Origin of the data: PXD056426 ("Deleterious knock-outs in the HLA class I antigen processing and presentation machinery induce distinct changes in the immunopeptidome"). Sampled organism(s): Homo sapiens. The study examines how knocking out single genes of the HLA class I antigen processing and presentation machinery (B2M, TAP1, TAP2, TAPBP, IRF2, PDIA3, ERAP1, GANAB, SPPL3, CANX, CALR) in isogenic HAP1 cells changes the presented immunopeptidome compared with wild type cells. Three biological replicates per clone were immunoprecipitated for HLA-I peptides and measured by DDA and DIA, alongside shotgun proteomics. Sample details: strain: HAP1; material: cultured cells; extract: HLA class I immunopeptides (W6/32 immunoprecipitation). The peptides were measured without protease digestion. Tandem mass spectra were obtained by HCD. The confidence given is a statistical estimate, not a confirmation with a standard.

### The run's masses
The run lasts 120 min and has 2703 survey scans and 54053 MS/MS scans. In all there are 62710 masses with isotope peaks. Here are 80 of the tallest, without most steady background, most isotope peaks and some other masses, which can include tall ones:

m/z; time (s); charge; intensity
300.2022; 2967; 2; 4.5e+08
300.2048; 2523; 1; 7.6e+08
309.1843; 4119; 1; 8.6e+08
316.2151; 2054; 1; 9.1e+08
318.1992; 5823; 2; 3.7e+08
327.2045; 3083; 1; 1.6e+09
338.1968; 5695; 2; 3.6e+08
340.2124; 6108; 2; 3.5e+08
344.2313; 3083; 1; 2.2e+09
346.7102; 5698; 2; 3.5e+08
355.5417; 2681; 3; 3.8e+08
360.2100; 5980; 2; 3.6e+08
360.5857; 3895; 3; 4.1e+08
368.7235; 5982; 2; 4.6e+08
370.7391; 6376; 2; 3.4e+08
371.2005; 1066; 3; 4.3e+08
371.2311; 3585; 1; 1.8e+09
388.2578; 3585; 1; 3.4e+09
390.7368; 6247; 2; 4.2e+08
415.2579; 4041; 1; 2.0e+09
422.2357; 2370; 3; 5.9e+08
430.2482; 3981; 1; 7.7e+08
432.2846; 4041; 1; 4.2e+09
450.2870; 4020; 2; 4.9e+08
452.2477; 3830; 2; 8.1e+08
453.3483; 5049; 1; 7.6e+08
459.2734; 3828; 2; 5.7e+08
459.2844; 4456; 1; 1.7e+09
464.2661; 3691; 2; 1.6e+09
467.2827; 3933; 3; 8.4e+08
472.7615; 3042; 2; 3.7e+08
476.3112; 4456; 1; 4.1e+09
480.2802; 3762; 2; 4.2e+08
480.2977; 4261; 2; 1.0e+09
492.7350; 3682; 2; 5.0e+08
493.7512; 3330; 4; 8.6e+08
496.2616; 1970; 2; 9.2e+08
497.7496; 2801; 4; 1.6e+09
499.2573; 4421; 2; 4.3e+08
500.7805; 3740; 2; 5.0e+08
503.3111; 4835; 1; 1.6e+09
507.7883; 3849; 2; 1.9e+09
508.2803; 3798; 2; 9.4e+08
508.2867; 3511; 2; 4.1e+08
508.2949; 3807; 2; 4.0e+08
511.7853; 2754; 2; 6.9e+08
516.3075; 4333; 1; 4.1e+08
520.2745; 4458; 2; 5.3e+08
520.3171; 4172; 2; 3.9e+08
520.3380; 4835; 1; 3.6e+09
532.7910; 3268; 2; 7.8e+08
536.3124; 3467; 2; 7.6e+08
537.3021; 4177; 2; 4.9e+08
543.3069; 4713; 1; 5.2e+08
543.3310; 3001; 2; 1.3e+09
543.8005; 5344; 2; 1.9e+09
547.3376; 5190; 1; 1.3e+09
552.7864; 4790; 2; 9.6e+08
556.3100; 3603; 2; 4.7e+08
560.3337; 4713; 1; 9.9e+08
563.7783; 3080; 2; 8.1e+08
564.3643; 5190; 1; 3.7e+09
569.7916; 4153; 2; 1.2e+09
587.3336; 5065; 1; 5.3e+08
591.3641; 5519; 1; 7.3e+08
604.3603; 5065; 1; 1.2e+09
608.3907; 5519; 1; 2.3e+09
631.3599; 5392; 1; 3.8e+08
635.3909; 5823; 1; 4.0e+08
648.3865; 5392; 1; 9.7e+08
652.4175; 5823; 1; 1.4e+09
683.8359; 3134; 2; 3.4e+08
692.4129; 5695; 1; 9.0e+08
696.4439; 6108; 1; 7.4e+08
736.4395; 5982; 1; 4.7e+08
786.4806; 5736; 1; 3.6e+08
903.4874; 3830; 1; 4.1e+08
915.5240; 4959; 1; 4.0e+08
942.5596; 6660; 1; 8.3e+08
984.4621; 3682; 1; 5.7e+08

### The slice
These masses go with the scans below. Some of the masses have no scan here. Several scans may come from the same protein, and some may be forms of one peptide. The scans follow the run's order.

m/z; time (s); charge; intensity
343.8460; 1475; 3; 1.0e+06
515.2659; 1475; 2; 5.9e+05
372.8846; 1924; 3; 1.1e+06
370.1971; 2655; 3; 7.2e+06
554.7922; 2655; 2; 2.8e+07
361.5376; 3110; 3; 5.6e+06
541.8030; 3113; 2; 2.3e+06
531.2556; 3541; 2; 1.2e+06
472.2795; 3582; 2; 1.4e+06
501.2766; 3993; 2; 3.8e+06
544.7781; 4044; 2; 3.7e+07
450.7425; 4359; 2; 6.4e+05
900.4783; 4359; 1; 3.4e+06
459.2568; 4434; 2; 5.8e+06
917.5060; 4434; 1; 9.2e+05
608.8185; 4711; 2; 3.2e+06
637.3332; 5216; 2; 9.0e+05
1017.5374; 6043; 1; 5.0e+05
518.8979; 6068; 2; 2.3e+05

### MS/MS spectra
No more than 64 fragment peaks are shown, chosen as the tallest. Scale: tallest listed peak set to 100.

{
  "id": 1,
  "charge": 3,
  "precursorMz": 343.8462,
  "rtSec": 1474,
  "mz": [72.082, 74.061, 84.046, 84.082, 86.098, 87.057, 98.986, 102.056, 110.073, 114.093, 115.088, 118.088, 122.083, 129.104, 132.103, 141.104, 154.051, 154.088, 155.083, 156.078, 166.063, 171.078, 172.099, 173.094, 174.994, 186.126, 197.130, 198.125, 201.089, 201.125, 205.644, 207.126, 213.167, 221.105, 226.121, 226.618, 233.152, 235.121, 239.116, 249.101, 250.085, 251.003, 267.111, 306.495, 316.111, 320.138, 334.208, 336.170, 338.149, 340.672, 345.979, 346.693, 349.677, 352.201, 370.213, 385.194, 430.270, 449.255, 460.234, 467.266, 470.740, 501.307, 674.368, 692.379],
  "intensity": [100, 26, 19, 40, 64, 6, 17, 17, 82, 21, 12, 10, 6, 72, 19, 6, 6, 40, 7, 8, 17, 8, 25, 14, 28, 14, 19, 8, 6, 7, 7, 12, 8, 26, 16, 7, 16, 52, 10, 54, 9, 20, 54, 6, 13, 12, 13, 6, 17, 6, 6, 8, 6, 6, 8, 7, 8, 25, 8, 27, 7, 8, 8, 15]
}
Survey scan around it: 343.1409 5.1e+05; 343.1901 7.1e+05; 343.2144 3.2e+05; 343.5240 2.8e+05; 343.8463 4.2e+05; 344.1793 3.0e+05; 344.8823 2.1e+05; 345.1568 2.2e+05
Putative peptide: AEHPQPHTL
ID confidence: 99%
Annotation: {"Imm-T": 74.061, "Imm-E-H2O": 84.046, "Imm-L/I": 86.098, "Imm-E": 102.056, "Imm-H": 110.073, "y1-H2O": 114.093, "y1": 132.103, "a2": 173.094, "b2": 201.089, "y2": 233.152, "b3-H2O": 320.138, "internal PHT": 336.170, "b3": 338.149, "y6^2": 346.693, "y3-H2O": 352.201, "y3": 370.213, "y4-H2O": 449.255, "internal HPQP": 460.234, "y4": 467.266, "y8-H2O^2": 470.740, "y6-H2O": 674.368, "y6": 692.379}

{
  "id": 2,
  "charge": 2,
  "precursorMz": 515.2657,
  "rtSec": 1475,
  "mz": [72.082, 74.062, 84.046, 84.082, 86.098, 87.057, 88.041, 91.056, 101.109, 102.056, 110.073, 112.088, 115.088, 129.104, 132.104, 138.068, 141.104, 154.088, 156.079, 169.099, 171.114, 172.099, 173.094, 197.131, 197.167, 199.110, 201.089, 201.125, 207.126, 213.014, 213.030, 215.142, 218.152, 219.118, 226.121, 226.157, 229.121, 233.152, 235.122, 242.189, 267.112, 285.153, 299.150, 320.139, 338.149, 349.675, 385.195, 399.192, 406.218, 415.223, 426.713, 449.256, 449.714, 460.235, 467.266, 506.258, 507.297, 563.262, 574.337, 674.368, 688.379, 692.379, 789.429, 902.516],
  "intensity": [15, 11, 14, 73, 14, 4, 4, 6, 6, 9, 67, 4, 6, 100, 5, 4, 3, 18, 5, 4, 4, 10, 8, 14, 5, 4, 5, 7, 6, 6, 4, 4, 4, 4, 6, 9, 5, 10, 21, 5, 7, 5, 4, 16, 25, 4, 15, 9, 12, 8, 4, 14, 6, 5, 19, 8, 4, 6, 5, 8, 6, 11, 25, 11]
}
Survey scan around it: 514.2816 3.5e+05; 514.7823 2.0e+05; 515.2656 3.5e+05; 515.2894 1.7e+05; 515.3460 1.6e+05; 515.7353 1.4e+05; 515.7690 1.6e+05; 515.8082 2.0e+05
The same neutral mass as scan 1, in a different charge state and at about the same time. Shared peaks include scan 1's b2, b3, y1, y2, y4 and y6.
Putative peptide: AEHPQPHTL
ID confidence: 99%
Annotation: {"Imm-T": 74.062, "Imm-E-H2O": 84.046, "Imm-L/I": 86.098, "Imm-E": 102.056, "Imm-H": 110.073, "y1": 132.104, "a2": 173.094, "b2": 201.089, "y2-H2O": 215.142, "y2": 233.152, "b3-H2O": 320.139, "b3": 338.149, "b7^2": 399.192, "y7-H2O^2": 406.218, "y7^2": 415.223, "y4-H2O": 449.256, "b8^2": 449.714, "internal HPQP": 460.235, "y4": 467.266, "parent-H2O^2": 506.258, "b5": 563.262, "y6-H2O": 674.368, "y6": 692.379}

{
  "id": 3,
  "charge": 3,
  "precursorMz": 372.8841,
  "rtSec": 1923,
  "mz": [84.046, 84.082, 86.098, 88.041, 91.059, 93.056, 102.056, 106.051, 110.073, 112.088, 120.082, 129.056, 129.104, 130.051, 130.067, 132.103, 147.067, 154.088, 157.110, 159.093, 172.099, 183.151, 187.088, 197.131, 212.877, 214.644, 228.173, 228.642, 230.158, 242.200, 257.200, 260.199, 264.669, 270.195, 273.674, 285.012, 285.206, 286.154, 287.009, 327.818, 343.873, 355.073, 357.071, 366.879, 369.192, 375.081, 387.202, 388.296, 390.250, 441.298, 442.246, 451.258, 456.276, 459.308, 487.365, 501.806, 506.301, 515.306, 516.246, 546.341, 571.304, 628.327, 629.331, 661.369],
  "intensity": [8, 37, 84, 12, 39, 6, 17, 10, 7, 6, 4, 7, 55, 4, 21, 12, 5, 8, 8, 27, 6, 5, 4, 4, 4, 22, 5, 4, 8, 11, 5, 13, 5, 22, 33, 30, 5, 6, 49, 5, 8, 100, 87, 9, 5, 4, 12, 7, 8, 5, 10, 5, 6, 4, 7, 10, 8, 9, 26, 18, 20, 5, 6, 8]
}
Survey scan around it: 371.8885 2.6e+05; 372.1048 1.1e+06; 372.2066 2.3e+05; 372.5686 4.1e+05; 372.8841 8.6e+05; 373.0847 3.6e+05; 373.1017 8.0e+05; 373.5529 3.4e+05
Putative peptide: RIWDGVRKS
ID confidence: 99%
Annotation: {"Imm-K-NH3": 84.082, "Imm-L/I": 86.098, "y1-H2O": 88.041, "y1": 106.051, "Imm-R-NH3": 112.088, "Imm-W": 159.093, "b3^2": 228.642, "a2": 242.200, "y5-H2O^2": 264.669, "b2": 270.195, "y5^2": 273.674, "b4^2": 286.154, "parent-H2O^3": 366.879, "y3": 390.250, "internal GVRK": 441.298, "b3": 456.276, "b8^2": 506.301, "y5": 546.341, "b4": 571.304, "b5": 628.327, "y6": 661.369}

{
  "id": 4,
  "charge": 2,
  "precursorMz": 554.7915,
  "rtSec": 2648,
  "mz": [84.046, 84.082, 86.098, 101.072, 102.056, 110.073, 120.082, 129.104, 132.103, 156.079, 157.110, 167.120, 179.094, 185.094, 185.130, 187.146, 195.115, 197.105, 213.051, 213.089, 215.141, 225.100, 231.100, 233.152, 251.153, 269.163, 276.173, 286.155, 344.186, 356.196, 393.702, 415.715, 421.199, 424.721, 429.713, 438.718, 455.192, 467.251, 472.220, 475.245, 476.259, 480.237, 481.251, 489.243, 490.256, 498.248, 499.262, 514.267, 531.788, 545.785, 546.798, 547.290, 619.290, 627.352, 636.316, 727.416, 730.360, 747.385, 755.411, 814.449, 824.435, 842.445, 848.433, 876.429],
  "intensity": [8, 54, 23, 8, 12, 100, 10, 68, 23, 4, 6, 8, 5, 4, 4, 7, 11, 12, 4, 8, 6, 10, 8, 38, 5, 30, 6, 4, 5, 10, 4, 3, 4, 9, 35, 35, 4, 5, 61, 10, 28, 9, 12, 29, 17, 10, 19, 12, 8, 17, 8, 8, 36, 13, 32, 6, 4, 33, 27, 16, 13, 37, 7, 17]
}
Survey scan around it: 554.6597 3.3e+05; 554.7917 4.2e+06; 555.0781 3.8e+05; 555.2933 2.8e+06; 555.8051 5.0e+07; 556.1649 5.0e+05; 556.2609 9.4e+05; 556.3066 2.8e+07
Putative peptide: READFKETL
ID confidence: 99%
Annotation: {"Imm-E-H2O": 84.046, "Imm-K-NH3": 84.082, "Imm-L/I": 86.098, "Imm-E": 102.056, "Imm-F": 120.082, "y1": 132.103, "y2-H2O": 215.141, "y2": 233.152, "b2": 286.155, "y3-H2O": 344.186, "b7-H2O^2": 429.713, "b7^2": 438.718, "b4-NH3": 455.192, "b4": 472.220, "b8-H2O^2": 480.237, "b8^2": 489.243, "parent-H2O^2": 545.785, "b5": 619.290, "b6-NH3": 730.360, "b6": 747.385, "a7": 848.433, "b7": 876.429}

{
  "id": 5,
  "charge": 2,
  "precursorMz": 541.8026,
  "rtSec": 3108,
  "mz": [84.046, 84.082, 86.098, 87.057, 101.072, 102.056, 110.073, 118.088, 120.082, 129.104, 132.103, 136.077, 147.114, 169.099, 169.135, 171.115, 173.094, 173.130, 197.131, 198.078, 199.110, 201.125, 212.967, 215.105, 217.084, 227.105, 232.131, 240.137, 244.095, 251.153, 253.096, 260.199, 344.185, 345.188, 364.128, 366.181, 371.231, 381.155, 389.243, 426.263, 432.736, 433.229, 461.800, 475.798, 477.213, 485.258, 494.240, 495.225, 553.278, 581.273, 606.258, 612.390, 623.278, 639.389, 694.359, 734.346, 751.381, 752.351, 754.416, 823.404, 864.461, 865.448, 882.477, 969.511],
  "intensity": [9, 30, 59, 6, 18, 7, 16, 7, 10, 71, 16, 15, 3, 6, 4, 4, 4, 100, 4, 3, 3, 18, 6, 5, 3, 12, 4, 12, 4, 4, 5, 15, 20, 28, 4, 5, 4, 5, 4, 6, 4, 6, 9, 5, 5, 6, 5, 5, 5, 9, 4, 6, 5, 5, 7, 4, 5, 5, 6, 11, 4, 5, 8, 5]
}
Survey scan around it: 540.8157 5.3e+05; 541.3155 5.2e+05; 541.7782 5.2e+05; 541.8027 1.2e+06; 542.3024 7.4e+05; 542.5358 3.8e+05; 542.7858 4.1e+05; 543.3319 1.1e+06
Putative peptide: SLQDHIEKI
ID confidence: 98%
Annotation: {"Imm-E-H2O": 84.046, "Imm-K-NH3": 84.082, "Imm-L/I": 86.098, "Imm-Q": 101.072, "Imm-E": 102.056, "Imm-H": 110.073, "y1": 132.103, "a2": 173.130, "b2": 201.125, "internal QD": 244.095, "internal HI": 251.153, "internal DH": 253.096, "y2": 260.199, "internal DHI": 366.181, "y3-H2O": 371.231, "internal QDH": 381.155, "y3": 389.243, "y7-H2O^2": 432.736, "y7-NH3^2": 433.229, "internal LQDH": 494.240, "internal DHIE": 495.225, "a5": 553.278, "b5": 581.273, "y5": 639.389, "b6": 694.359, "y6": 754.416, "b7": 823.404, "y7-H2O": 864.461, "y7-NH3": 865.448, "y7": 882.477}

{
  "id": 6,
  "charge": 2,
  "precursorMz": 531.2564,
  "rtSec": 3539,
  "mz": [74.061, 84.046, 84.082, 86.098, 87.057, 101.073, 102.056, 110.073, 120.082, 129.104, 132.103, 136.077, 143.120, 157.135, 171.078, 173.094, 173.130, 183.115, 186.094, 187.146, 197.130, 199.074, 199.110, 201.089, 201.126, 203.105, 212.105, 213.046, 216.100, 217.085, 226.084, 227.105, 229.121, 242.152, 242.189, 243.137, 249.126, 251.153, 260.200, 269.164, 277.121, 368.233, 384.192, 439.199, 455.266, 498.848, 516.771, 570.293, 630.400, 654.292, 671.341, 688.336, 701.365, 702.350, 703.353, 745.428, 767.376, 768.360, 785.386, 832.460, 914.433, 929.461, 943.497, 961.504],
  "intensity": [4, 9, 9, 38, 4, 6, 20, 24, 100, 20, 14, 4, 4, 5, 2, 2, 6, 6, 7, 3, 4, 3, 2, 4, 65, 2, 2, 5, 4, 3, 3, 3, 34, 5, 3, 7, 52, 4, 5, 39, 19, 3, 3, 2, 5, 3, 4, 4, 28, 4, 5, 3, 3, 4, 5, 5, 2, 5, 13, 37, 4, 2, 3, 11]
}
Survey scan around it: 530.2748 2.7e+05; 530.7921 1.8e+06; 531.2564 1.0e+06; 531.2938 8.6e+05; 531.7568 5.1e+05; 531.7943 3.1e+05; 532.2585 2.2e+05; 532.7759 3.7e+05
Putative peptide: FENTDSVHL
ID confidence: 99%
Annotation: {"Imm-T": 74.061, "Imm-E-H2O": 84.046, "Imm-L/I": 86.098, "Imm-N": 87.057, "Imm-E": 102.056, "Imm-H": 110.073, "Imm-F": 120.082, "y1": 132.103, "internal TD-H2O": 199.074, "internal NT": 216.100, "internal TD": 217.085, "a2": 249.126, "y2-H2O": 251.153, "y2": 269.164, "b2": 277.121, "y3": 368.233, "y7-H2O^2": 384.192, "internal DSVH": 439.199, "y4": 455.266, "y5": 570.293, "y6": 671.341, "y7-H2O": 767.376, "y7-NH3": 768.360, "y7": 785.386, "y8": 914.433}

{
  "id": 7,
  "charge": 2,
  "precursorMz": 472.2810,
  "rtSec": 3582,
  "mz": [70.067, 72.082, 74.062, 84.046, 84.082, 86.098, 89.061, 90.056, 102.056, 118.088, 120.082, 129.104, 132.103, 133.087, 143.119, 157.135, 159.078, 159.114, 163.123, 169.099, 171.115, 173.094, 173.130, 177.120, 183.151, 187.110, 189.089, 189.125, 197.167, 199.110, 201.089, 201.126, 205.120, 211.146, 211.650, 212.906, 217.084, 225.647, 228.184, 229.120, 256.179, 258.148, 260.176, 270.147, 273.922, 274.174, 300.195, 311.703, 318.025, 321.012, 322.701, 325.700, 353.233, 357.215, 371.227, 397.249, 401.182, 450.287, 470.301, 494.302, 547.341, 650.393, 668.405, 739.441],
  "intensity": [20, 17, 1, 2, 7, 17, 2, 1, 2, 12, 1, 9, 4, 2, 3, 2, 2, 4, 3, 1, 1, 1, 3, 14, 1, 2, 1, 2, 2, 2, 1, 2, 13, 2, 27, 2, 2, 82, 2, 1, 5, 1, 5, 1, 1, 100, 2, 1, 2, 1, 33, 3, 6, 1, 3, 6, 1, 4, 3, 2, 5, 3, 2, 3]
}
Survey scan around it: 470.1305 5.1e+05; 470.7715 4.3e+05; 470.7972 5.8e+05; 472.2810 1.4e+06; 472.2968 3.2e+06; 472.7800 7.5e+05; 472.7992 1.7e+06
Putative peptide: KILDPTASV
ID confidence: 99%
Annotation: {"Imm-P": 70.067, "Imm-V": 72.082, "Imm-T": 74.062, "Imm-K-NH3": 84.082, "Imm-L/I": 86.098, "y1": 118.088, "y2-H2O": 187.110, "y2": 205.120, "y3-H2O": 258.148, "internal PTA": 270.147, "b6-H2O^2": 325.700, "b4": 470.301, "b6-H2O": 650.393, "b6": 668.405, "b7": 739.441}

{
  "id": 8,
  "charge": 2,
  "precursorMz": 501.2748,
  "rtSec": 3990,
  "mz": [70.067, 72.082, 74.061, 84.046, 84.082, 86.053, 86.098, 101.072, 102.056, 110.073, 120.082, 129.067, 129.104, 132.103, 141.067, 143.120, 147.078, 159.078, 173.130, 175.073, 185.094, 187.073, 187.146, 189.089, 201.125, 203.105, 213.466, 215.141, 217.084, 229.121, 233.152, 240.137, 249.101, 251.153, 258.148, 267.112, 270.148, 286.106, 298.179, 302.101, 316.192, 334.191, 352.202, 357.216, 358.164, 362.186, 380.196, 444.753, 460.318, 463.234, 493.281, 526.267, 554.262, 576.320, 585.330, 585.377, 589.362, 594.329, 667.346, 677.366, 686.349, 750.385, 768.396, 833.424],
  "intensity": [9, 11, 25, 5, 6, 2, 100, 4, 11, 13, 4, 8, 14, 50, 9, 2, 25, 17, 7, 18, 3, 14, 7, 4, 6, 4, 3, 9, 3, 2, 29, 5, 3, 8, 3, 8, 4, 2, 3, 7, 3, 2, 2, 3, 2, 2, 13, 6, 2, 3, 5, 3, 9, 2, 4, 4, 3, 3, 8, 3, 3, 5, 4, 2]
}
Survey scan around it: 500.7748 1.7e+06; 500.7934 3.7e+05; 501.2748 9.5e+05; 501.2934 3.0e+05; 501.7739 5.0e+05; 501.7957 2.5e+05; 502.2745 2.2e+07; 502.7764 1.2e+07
Putative peptide: QLPSLM[+15.9949]PSL
ID confidence: 65%
Runners-up: GAAASPATAATL 10%; another sequence or form 25%
Annotation for the leading candidate: {"Imm-P": 70.067, "Imm-Q-NH3": 84.046, "Imm-L/I": 86.098, "a1": 101.072, "y1": 132.103, "y2-H2O": 201.125, "y3-H2O": 298.179, "y3": 316.192, "y4": 463.234, "y5": 576.320, "b6": 686.349}

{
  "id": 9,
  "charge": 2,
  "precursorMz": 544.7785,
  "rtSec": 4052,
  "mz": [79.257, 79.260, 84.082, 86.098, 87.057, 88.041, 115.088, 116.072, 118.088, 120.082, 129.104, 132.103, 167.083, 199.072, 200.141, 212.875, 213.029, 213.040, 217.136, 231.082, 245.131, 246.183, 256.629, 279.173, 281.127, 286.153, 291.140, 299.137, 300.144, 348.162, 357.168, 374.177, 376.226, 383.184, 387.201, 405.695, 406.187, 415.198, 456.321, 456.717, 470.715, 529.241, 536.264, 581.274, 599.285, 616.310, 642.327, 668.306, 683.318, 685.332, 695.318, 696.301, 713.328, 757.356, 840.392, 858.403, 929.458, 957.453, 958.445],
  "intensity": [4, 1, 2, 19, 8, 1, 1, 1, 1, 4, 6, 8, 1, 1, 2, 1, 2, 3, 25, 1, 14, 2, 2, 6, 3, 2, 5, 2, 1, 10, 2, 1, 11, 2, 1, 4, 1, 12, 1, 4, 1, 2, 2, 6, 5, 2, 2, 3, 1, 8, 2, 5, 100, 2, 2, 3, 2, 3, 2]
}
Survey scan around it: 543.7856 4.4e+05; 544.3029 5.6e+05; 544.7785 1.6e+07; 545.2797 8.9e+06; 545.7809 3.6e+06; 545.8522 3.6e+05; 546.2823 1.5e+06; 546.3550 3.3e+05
Putative peptide: REEPSNPFL
ID confidence: 99%
Annotation: {"Imm-L/I": 86.098, "Imm-N": 87.057, "Imm-F": 120.082, "y1": 132.103, "internal PF-CO": 217.136, "internal PF": 245.131, "b4^2": 256.629, "y2": 279.173, "internal PSN-H2O": 281.127, "b2": 286.153, "b5-H2O^2": 291.140, "internal PSN": 299.137, "b5^2": 300.144, "b6-H2O^2": 348.162, "b6^2": 357.168, "y3": 376.226, "a3": 387.201, "b7^2": 405.695, "b3": 415.198, "b8-NH3^2": 470.715, "parent-NH3^2": 536.264, "b5-H2O": 581.274, "b5": 599.285, "a6": 685.332, "b6-H2O": 695.318, "b6-NH3": 696.301, "b6": 713.328, "a8": 929.458, "b8": 957.453, "b8 iso1": 958.445}

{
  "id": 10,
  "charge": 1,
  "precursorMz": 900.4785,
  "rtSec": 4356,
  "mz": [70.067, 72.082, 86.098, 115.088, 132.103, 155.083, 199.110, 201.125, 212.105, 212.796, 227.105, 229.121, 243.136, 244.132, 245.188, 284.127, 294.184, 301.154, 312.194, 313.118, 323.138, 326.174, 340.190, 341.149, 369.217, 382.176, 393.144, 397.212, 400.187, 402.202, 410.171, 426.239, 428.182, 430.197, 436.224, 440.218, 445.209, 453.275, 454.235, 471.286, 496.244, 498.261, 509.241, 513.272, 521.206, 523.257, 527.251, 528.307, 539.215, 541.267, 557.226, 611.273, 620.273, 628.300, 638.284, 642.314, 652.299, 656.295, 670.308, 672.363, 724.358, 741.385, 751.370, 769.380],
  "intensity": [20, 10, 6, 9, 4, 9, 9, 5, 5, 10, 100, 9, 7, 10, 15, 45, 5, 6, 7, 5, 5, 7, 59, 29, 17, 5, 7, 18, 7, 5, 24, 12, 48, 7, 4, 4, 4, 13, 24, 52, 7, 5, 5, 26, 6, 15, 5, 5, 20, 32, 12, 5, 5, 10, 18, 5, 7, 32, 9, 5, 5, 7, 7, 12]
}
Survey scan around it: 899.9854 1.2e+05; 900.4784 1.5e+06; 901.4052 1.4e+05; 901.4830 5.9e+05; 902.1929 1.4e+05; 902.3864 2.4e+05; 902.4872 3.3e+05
Putative peptide: VESGGPEIL
ID confidence: 90%
Annotation: {"Imm-P": 70.067, "Imm-V": 72.082, "Imm-L/I": 86.098, "y1": 132.103, "a2": 201.125, "internal GGP": 212.105, "b2": 229.121, "y2": 245.188, "internal GPE": 284.127, "internal PEI": 340.190, "internal GGPE": 341.149, "internal GPEI": 397.212, "a5": 402.202, "b5": 430.197, "y4-H2O": 453.275, "y4": 471.286, "b6-H2O": 509.241, "b6": 527.251, "y5": 528.307, "a7": 628.300, "b7-H2O": 638.284, "b7": 656.295, "y7": 672.363, "a8": 741.385, "b8-H2O": 751.370, "b8": 769.380}

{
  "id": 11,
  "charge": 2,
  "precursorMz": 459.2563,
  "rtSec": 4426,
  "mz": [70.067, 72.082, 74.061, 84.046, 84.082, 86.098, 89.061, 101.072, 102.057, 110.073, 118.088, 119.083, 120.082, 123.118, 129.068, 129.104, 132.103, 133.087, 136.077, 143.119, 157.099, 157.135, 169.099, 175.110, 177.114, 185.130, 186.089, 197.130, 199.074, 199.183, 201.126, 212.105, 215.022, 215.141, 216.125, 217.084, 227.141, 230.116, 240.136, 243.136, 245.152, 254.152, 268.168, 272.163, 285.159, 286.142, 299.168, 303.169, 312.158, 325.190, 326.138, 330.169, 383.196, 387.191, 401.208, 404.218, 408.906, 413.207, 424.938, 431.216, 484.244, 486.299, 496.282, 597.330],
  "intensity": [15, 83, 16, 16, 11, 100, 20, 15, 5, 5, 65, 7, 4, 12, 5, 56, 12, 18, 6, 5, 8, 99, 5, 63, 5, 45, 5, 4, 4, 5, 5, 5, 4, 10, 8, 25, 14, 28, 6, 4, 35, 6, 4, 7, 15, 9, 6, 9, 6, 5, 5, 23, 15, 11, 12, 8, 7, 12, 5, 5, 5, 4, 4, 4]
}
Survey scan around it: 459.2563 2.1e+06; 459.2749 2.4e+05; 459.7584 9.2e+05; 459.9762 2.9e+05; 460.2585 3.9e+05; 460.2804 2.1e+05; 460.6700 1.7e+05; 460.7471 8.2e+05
Putative peptide: ALSELTQGV
ID confidence: 99%
Annotation: {"Imm-V": 72.082, "Imm-T": 74.061, "Imm-E-H2O": 84.046, "Imm-L/I": 86.098, "Imm-Q": 101.072, "Imm-E": 102.057, "y1": 118.088, "y2-H2O": 157.099, "a2": 157.135, "y2": 175.110, "b2": 185.130, "internal QG": 186.089, "internal LT-H2O": 197.130, "internal SE-H2O": 199.074, "internal LS": 201.126, "internal TQ-H2O": 212.105, "internal LT": 215.141, "internal SE": 217.084, "internal TQ": 230.116, "internal EL": 243.136, "b3-H2O": 254.152, "b3": 272.163, "y3-H2O": 285.159, "y3-NH3": 286.142, "y3": 303.169, "internal LSE-H2O": 312.158, "internal LSE": 330.169, "b4-H2O": 383.196, "y4-NH3": 387.191, "b4": 401.208, "y4": 404.218, "internal SELT": 431.216, "b5-H2O": 496.282, "b6-H2O": 597.330}

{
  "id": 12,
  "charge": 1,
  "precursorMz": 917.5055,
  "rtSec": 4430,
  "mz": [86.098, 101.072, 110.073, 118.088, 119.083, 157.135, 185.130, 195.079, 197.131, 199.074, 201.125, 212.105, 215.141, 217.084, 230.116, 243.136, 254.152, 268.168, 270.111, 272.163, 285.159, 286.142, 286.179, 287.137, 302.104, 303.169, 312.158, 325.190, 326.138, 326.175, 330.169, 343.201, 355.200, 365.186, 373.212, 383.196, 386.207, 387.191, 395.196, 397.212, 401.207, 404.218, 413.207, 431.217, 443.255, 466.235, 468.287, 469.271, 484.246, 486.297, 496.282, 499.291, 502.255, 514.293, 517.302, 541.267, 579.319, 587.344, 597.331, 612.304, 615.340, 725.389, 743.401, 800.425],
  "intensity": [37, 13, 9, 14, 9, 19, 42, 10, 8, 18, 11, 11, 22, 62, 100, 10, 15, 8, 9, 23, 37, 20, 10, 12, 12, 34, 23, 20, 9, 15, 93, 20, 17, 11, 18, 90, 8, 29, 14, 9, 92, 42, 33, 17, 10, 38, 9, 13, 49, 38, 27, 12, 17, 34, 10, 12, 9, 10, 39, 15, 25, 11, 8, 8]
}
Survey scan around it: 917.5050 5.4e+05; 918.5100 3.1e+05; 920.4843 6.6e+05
Same neutral mass as scan 11, at another charge and at about the same time. Recurring here: that scan's b2, b3, b4, y1, y3 and y4.
Putative peptide: ALSELTQGV
ID confidence: 99%
Annotation: {"Imm-L/I": 86.098, "Imm-Q": 101.072, "y1": 118.088, "a2": 157.135, "b2": 185.130, "b3": 272.163, "y3-H2O": 285.159, "internal TQG": 287.137, "y3": 303.169, "internal LSE-H2O": 312.158, "internal LTQ-H2O": 325.190, "internal LSE": 330.169, "internal LTQ": 343.201, "a4": 373.212, "b4-H2O": 383.196, "y4-H2O": 386.207, "y4-NH3": 387.191, "b4": 401.207, "y4": 404.218, "internal SELT": 431.217, "internal LSEL": 443.255, "a5": 486.297, "b5-H2O": 496.282, "y5-H2O": 499.291, "b5": 514.293, "y5": 517.302, "a6": 587.344, "b6-H2O": 597.331, "b6": 615.340, "b7-H2O": 725.389, "b7": 743.401, "b8": 800.425}

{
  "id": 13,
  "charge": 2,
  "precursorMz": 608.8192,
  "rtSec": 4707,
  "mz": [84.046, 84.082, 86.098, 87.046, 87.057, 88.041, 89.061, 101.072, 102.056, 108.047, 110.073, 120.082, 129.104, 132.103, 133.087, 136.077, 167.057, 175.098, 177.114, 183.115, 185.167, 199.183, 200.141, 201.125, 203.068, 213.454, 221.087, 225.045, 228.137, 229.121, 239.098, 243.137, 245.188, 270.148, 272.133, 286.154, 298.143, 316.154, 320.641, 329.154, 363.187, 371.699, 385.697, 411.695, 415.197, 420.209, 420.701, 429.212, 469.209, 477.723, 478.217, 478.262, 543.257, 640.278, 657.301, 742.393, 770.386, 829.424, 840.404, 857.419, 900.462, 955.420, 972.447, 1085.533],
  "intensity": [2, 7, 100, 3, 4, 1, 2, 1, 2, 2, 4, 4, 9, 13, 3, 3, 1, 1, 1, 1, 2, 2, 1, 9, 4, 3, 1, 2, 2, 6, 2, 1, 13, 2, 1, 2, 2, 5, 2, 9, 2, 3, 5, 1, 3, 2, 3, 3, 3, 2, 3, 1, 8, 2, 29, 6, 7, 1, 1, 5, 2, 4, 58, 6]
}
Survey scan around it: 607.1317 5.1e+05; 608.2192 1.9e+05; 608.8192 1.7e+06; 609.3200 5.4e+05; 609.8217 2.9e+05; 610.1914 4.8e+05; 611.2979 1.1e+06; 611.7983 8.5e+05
Putative peptide: REEQNLSDLL
ID confidence: 99%
Annotation: {"Imm-E-H2O": 84.046, "Imm-L/I": 86.098, "Imm-N": 87.057, "Imm-D": 88.041, "Imm-Q": 101.072, "Imm-E": 102.056, "y1": 132.103, "internal LS-H2O": 183.115, "internal NL-CO": 200.141, "internal LS": 201.125, "internal SD": 203.068, "internal NL": 228.137, "internal DL": 229.121, "y2": 245.188, "b2": 286.154, "internal LSD-H2O": 298.143, "internal LSD": 316.154, "b5-NH3^2": 320.641, "b5^2": 329.154, "b6^2": 385.697, "b3": 415.197, "b7-H2O^2": 420.209, "b7-NH3^2": 420.701, "b7^2": 429.212, "b8-H2O^2": 477.723, "b8-NH3^2": 478.217, "b4": 543.257, "b5-NH3": 640.278, "b5": 657.301, "a6": 742.393, "b6": 770.386, "a7": 829.424, "b7": 857.419, "b8-NH3": 955.420, "b8": 972.447, "b9": 1085.533}

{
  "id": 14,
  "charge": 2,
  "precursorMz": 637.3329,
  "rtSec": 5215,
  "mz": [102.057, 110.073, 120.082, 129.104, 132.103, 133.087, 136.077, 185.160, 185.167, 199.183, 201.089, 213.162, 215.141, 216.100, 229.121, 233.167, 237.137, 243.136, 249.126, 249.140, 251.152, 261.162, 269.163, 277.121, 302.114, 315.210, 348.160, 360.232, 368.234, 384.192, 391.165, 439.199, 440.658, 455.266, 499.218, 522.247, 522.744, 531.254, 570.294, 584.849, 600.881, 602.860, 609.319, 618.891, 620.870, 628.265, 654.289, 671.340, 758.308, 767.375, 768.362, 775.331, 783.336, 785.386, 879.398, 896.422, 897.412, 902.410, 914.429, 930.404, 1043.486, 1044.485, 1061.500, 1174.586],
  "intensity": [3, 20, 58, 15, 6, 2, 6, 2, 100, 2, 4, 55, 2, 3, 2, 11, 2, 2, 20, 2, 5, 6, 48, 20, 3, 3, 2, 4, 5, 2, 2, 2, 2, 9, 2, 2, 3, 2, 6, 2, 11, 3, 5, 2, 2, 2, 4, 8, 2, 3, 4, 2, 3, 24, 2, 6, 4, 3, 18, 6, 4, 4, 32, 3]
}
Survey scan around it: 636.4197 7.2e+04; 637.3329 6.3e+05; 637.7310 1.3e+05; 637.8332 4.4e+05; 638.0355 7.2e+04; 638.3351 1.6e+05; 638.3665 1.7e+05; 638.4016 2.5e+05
Against scan 6, the neutral mass is about 212.15 Da heavier. Recurring here: scan 6's y1, y2, y3, y4, y5, y6, y7 and y8.
Putative peptide: VLFENTDSVHL
ID confidence: 99%
Annotation: {"Imm-E": 102.057, "Imm-H": 110.073, "Imm-F": 120.082, "y1": 132.103, "a2": 185.167, "b2": 213.162, "internal NT": 216.100, "internal LF-CO": 233.167, "internal VH": 237.137, "internal FE-CO": 249.126, "y2-H2O": 251.152, "internal LF": 261.162, "y2": 269.163, "internal FE": 277.121, "b3": 360.232, "y3": 368.234, "y7-H2O^2": 384.192, "internal FEN": 391.165, "internal DSVH": 439.199, "y4": 455.266, "y9-H2O^2": 522.247, "y9-NH3^2": 522.744, "y9^2": 531.254, "y5": 570.294, "y6": 671.340, "y7-H2O": 767.375, "y7-NH3": 768.362, "y7": 785.386, "y8-H2O": 896.422, "y8-NH3": 897.412, "y8": 914.429, "y9-H2O": 1043.486, "y9-H2O iso1": 1044.485, "y9": 1061.500, "y10": 1174.586}

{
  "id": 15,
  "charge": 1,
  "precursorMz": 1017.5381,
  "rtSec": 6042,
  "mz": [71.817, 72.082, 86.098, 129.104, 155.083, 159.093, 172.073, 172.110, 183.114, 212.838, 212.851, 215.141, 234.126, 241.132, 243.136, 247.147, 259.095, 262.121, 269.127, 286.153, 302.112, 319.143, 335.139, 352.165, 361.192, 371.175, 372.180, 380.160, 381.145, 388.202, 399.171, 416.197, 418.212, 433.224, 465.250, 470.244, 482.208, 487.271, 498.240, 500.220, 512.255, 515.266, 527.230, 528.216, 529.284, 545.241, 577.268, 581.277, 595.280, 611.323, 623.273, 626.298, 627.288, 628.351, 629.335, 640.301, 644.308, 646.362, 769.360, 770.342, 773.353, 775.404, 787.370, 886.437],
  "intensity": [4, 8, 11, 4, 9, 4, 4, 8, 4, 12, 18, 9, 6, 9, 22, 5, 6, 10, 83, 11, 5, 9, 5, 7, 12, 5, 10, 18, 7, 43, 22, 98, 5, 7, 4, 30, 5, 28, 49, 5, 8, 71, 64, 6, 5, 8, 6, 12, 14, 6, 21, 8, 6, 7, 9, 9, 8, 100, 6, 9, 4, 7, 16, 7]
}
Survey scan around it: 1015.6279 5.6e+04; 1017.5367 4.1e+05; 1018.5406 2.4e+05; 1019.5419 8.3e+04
Putative peptide: LEEPGNFVL
ID confidence: 99%
Annotation: {"Imm-V": 72.082, "Imm-L/I": 86.098, "a2": 215.141, "b2": 243.136, "internal PGN": 269.127, "internal GNF": 319.143, "internal NFV": 361.192, "b3": 372.180, "internal PGNF": 416.197, "internal GNFV": 418.212, "internal PGNFV": 515.266, "b6-NH3": 623.273, "y6-NH3": 629.335, "b6": 640.301, "y6": 646.362, "b7-H2O": 769.360, "b7-NH3": 770.342, "y7": 775.404, "b7": 787.370, "b8": 886.437}

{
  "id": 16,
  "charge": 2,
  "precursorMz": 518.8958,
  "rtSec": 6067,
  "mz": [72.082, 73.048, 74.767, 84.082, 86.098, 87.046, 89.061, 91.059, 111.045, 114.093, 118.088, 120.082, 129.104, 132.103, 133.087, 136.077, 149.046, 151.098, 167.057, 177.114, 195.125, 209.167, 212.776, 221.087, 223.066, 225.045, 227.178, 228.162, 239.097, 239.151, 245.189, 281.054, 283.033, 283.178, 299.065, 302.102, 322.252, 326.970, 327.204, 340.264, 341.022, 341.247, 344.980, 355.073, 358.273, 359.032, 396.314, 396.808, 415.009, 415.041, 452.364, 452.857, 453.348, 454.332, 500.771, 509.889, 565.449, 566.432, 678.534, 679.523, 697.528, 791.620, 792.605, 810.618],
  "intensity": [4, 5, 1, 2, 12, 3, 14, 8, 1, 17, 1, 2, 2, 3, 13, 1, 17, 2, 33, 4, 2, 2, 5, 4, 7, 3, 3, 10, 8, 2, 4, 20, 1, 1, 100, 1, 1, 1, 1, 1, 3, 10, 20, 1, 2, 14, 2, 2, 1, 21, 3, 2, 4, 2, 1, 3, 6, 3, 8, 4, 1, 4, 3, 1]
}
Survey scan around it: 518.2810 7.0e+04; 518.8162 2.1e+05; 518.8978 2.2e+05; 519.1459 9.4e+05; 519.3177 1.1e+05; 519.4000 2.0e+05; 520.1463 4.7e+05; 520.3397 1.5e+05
Putative peptide: LLLLLLLLL
ID confidence: 25%
Runners-up: IILLLLLII 10%; LLILILLLL 5%; LILILLLLL 5%; another sequence or form 55%
Annotation for the leading candidate: {"Imm-L/I": 86.098, "y1-H2O": 114.093, "y1": 132.103, "b2-H2O": 209.167, "b2": 227.178, "y2": 245.189, "b3-H2O": 322.252, "b3": 340.264, "y3": 358.273, "b4": 453.348, "parent-H2O^2": 509.889, "b5": 566.432, "b6": 679.523, "y6": 697.528, "b7": 792.605, "y7": 810.618}

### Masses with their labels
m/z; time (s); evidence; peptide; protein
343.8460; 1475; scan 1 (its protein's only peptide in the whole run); AEHPQPHTL; LAMA5 (rests on one peptide)
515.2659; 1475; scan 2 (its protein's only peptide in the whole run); AEHPQPHTL; LAMA5 (rests on one peptide)
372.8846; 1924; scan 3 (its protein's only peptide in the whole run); RIWDGVRKS; SMG9 (rests on one peptide)
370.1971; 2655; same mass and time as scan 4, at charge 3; READFKETL; KIF20B
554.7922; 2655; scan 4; READFKETL; KIF20B
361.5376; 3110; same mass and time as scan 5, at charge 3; SLQDHIEKI; UTRN
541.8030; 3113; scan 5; SLQDHIEKI; UTRN
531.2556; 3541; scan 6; FENTDSVHL; RBM34
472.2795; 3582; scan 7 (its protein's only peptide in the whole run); KILDPTASV; KIAA1549 (rests on one peptide)
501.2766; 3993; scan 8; QLPSLM[+15.9949]PSL (uncertain); HEATR1, if the peptide is right
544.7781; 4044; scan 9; REEPSNPFL; KDM3B
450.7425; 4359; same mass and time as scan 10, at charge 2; VESGGPEIL; HEATR1
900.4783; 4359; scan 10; VESGGPEIL; HEATR1
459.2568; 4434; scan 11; ALSELTQGV; KIF20B
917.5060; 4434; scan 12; ALSELTQGV; KIF20B
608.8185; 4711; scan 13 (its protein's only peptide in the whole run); REEQNLSDLL; SMN1 (rests on one peptide)
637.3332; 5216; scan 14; VLFENTDSVHL; RBM34
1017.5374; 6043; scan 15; LEEPGNFVL; SYNE2
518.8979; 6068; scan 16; LLLLLLLLL (only a guess); SYNE2 (or a close relative), if the peptide is right

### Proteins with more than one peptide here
- Scans 4, 11 and 12: 2 peptides of Kinesin-like protein KIF20B (KIF20B, Q96Q89). These scans cover residues 616-624 and 1148-1156 of its 1820 residues.
- Scans 6 and 14: 2 peptides of RNA-binding protein 34 (RBM34, P42696). These scans cover residues 333-343 of its 430 residues.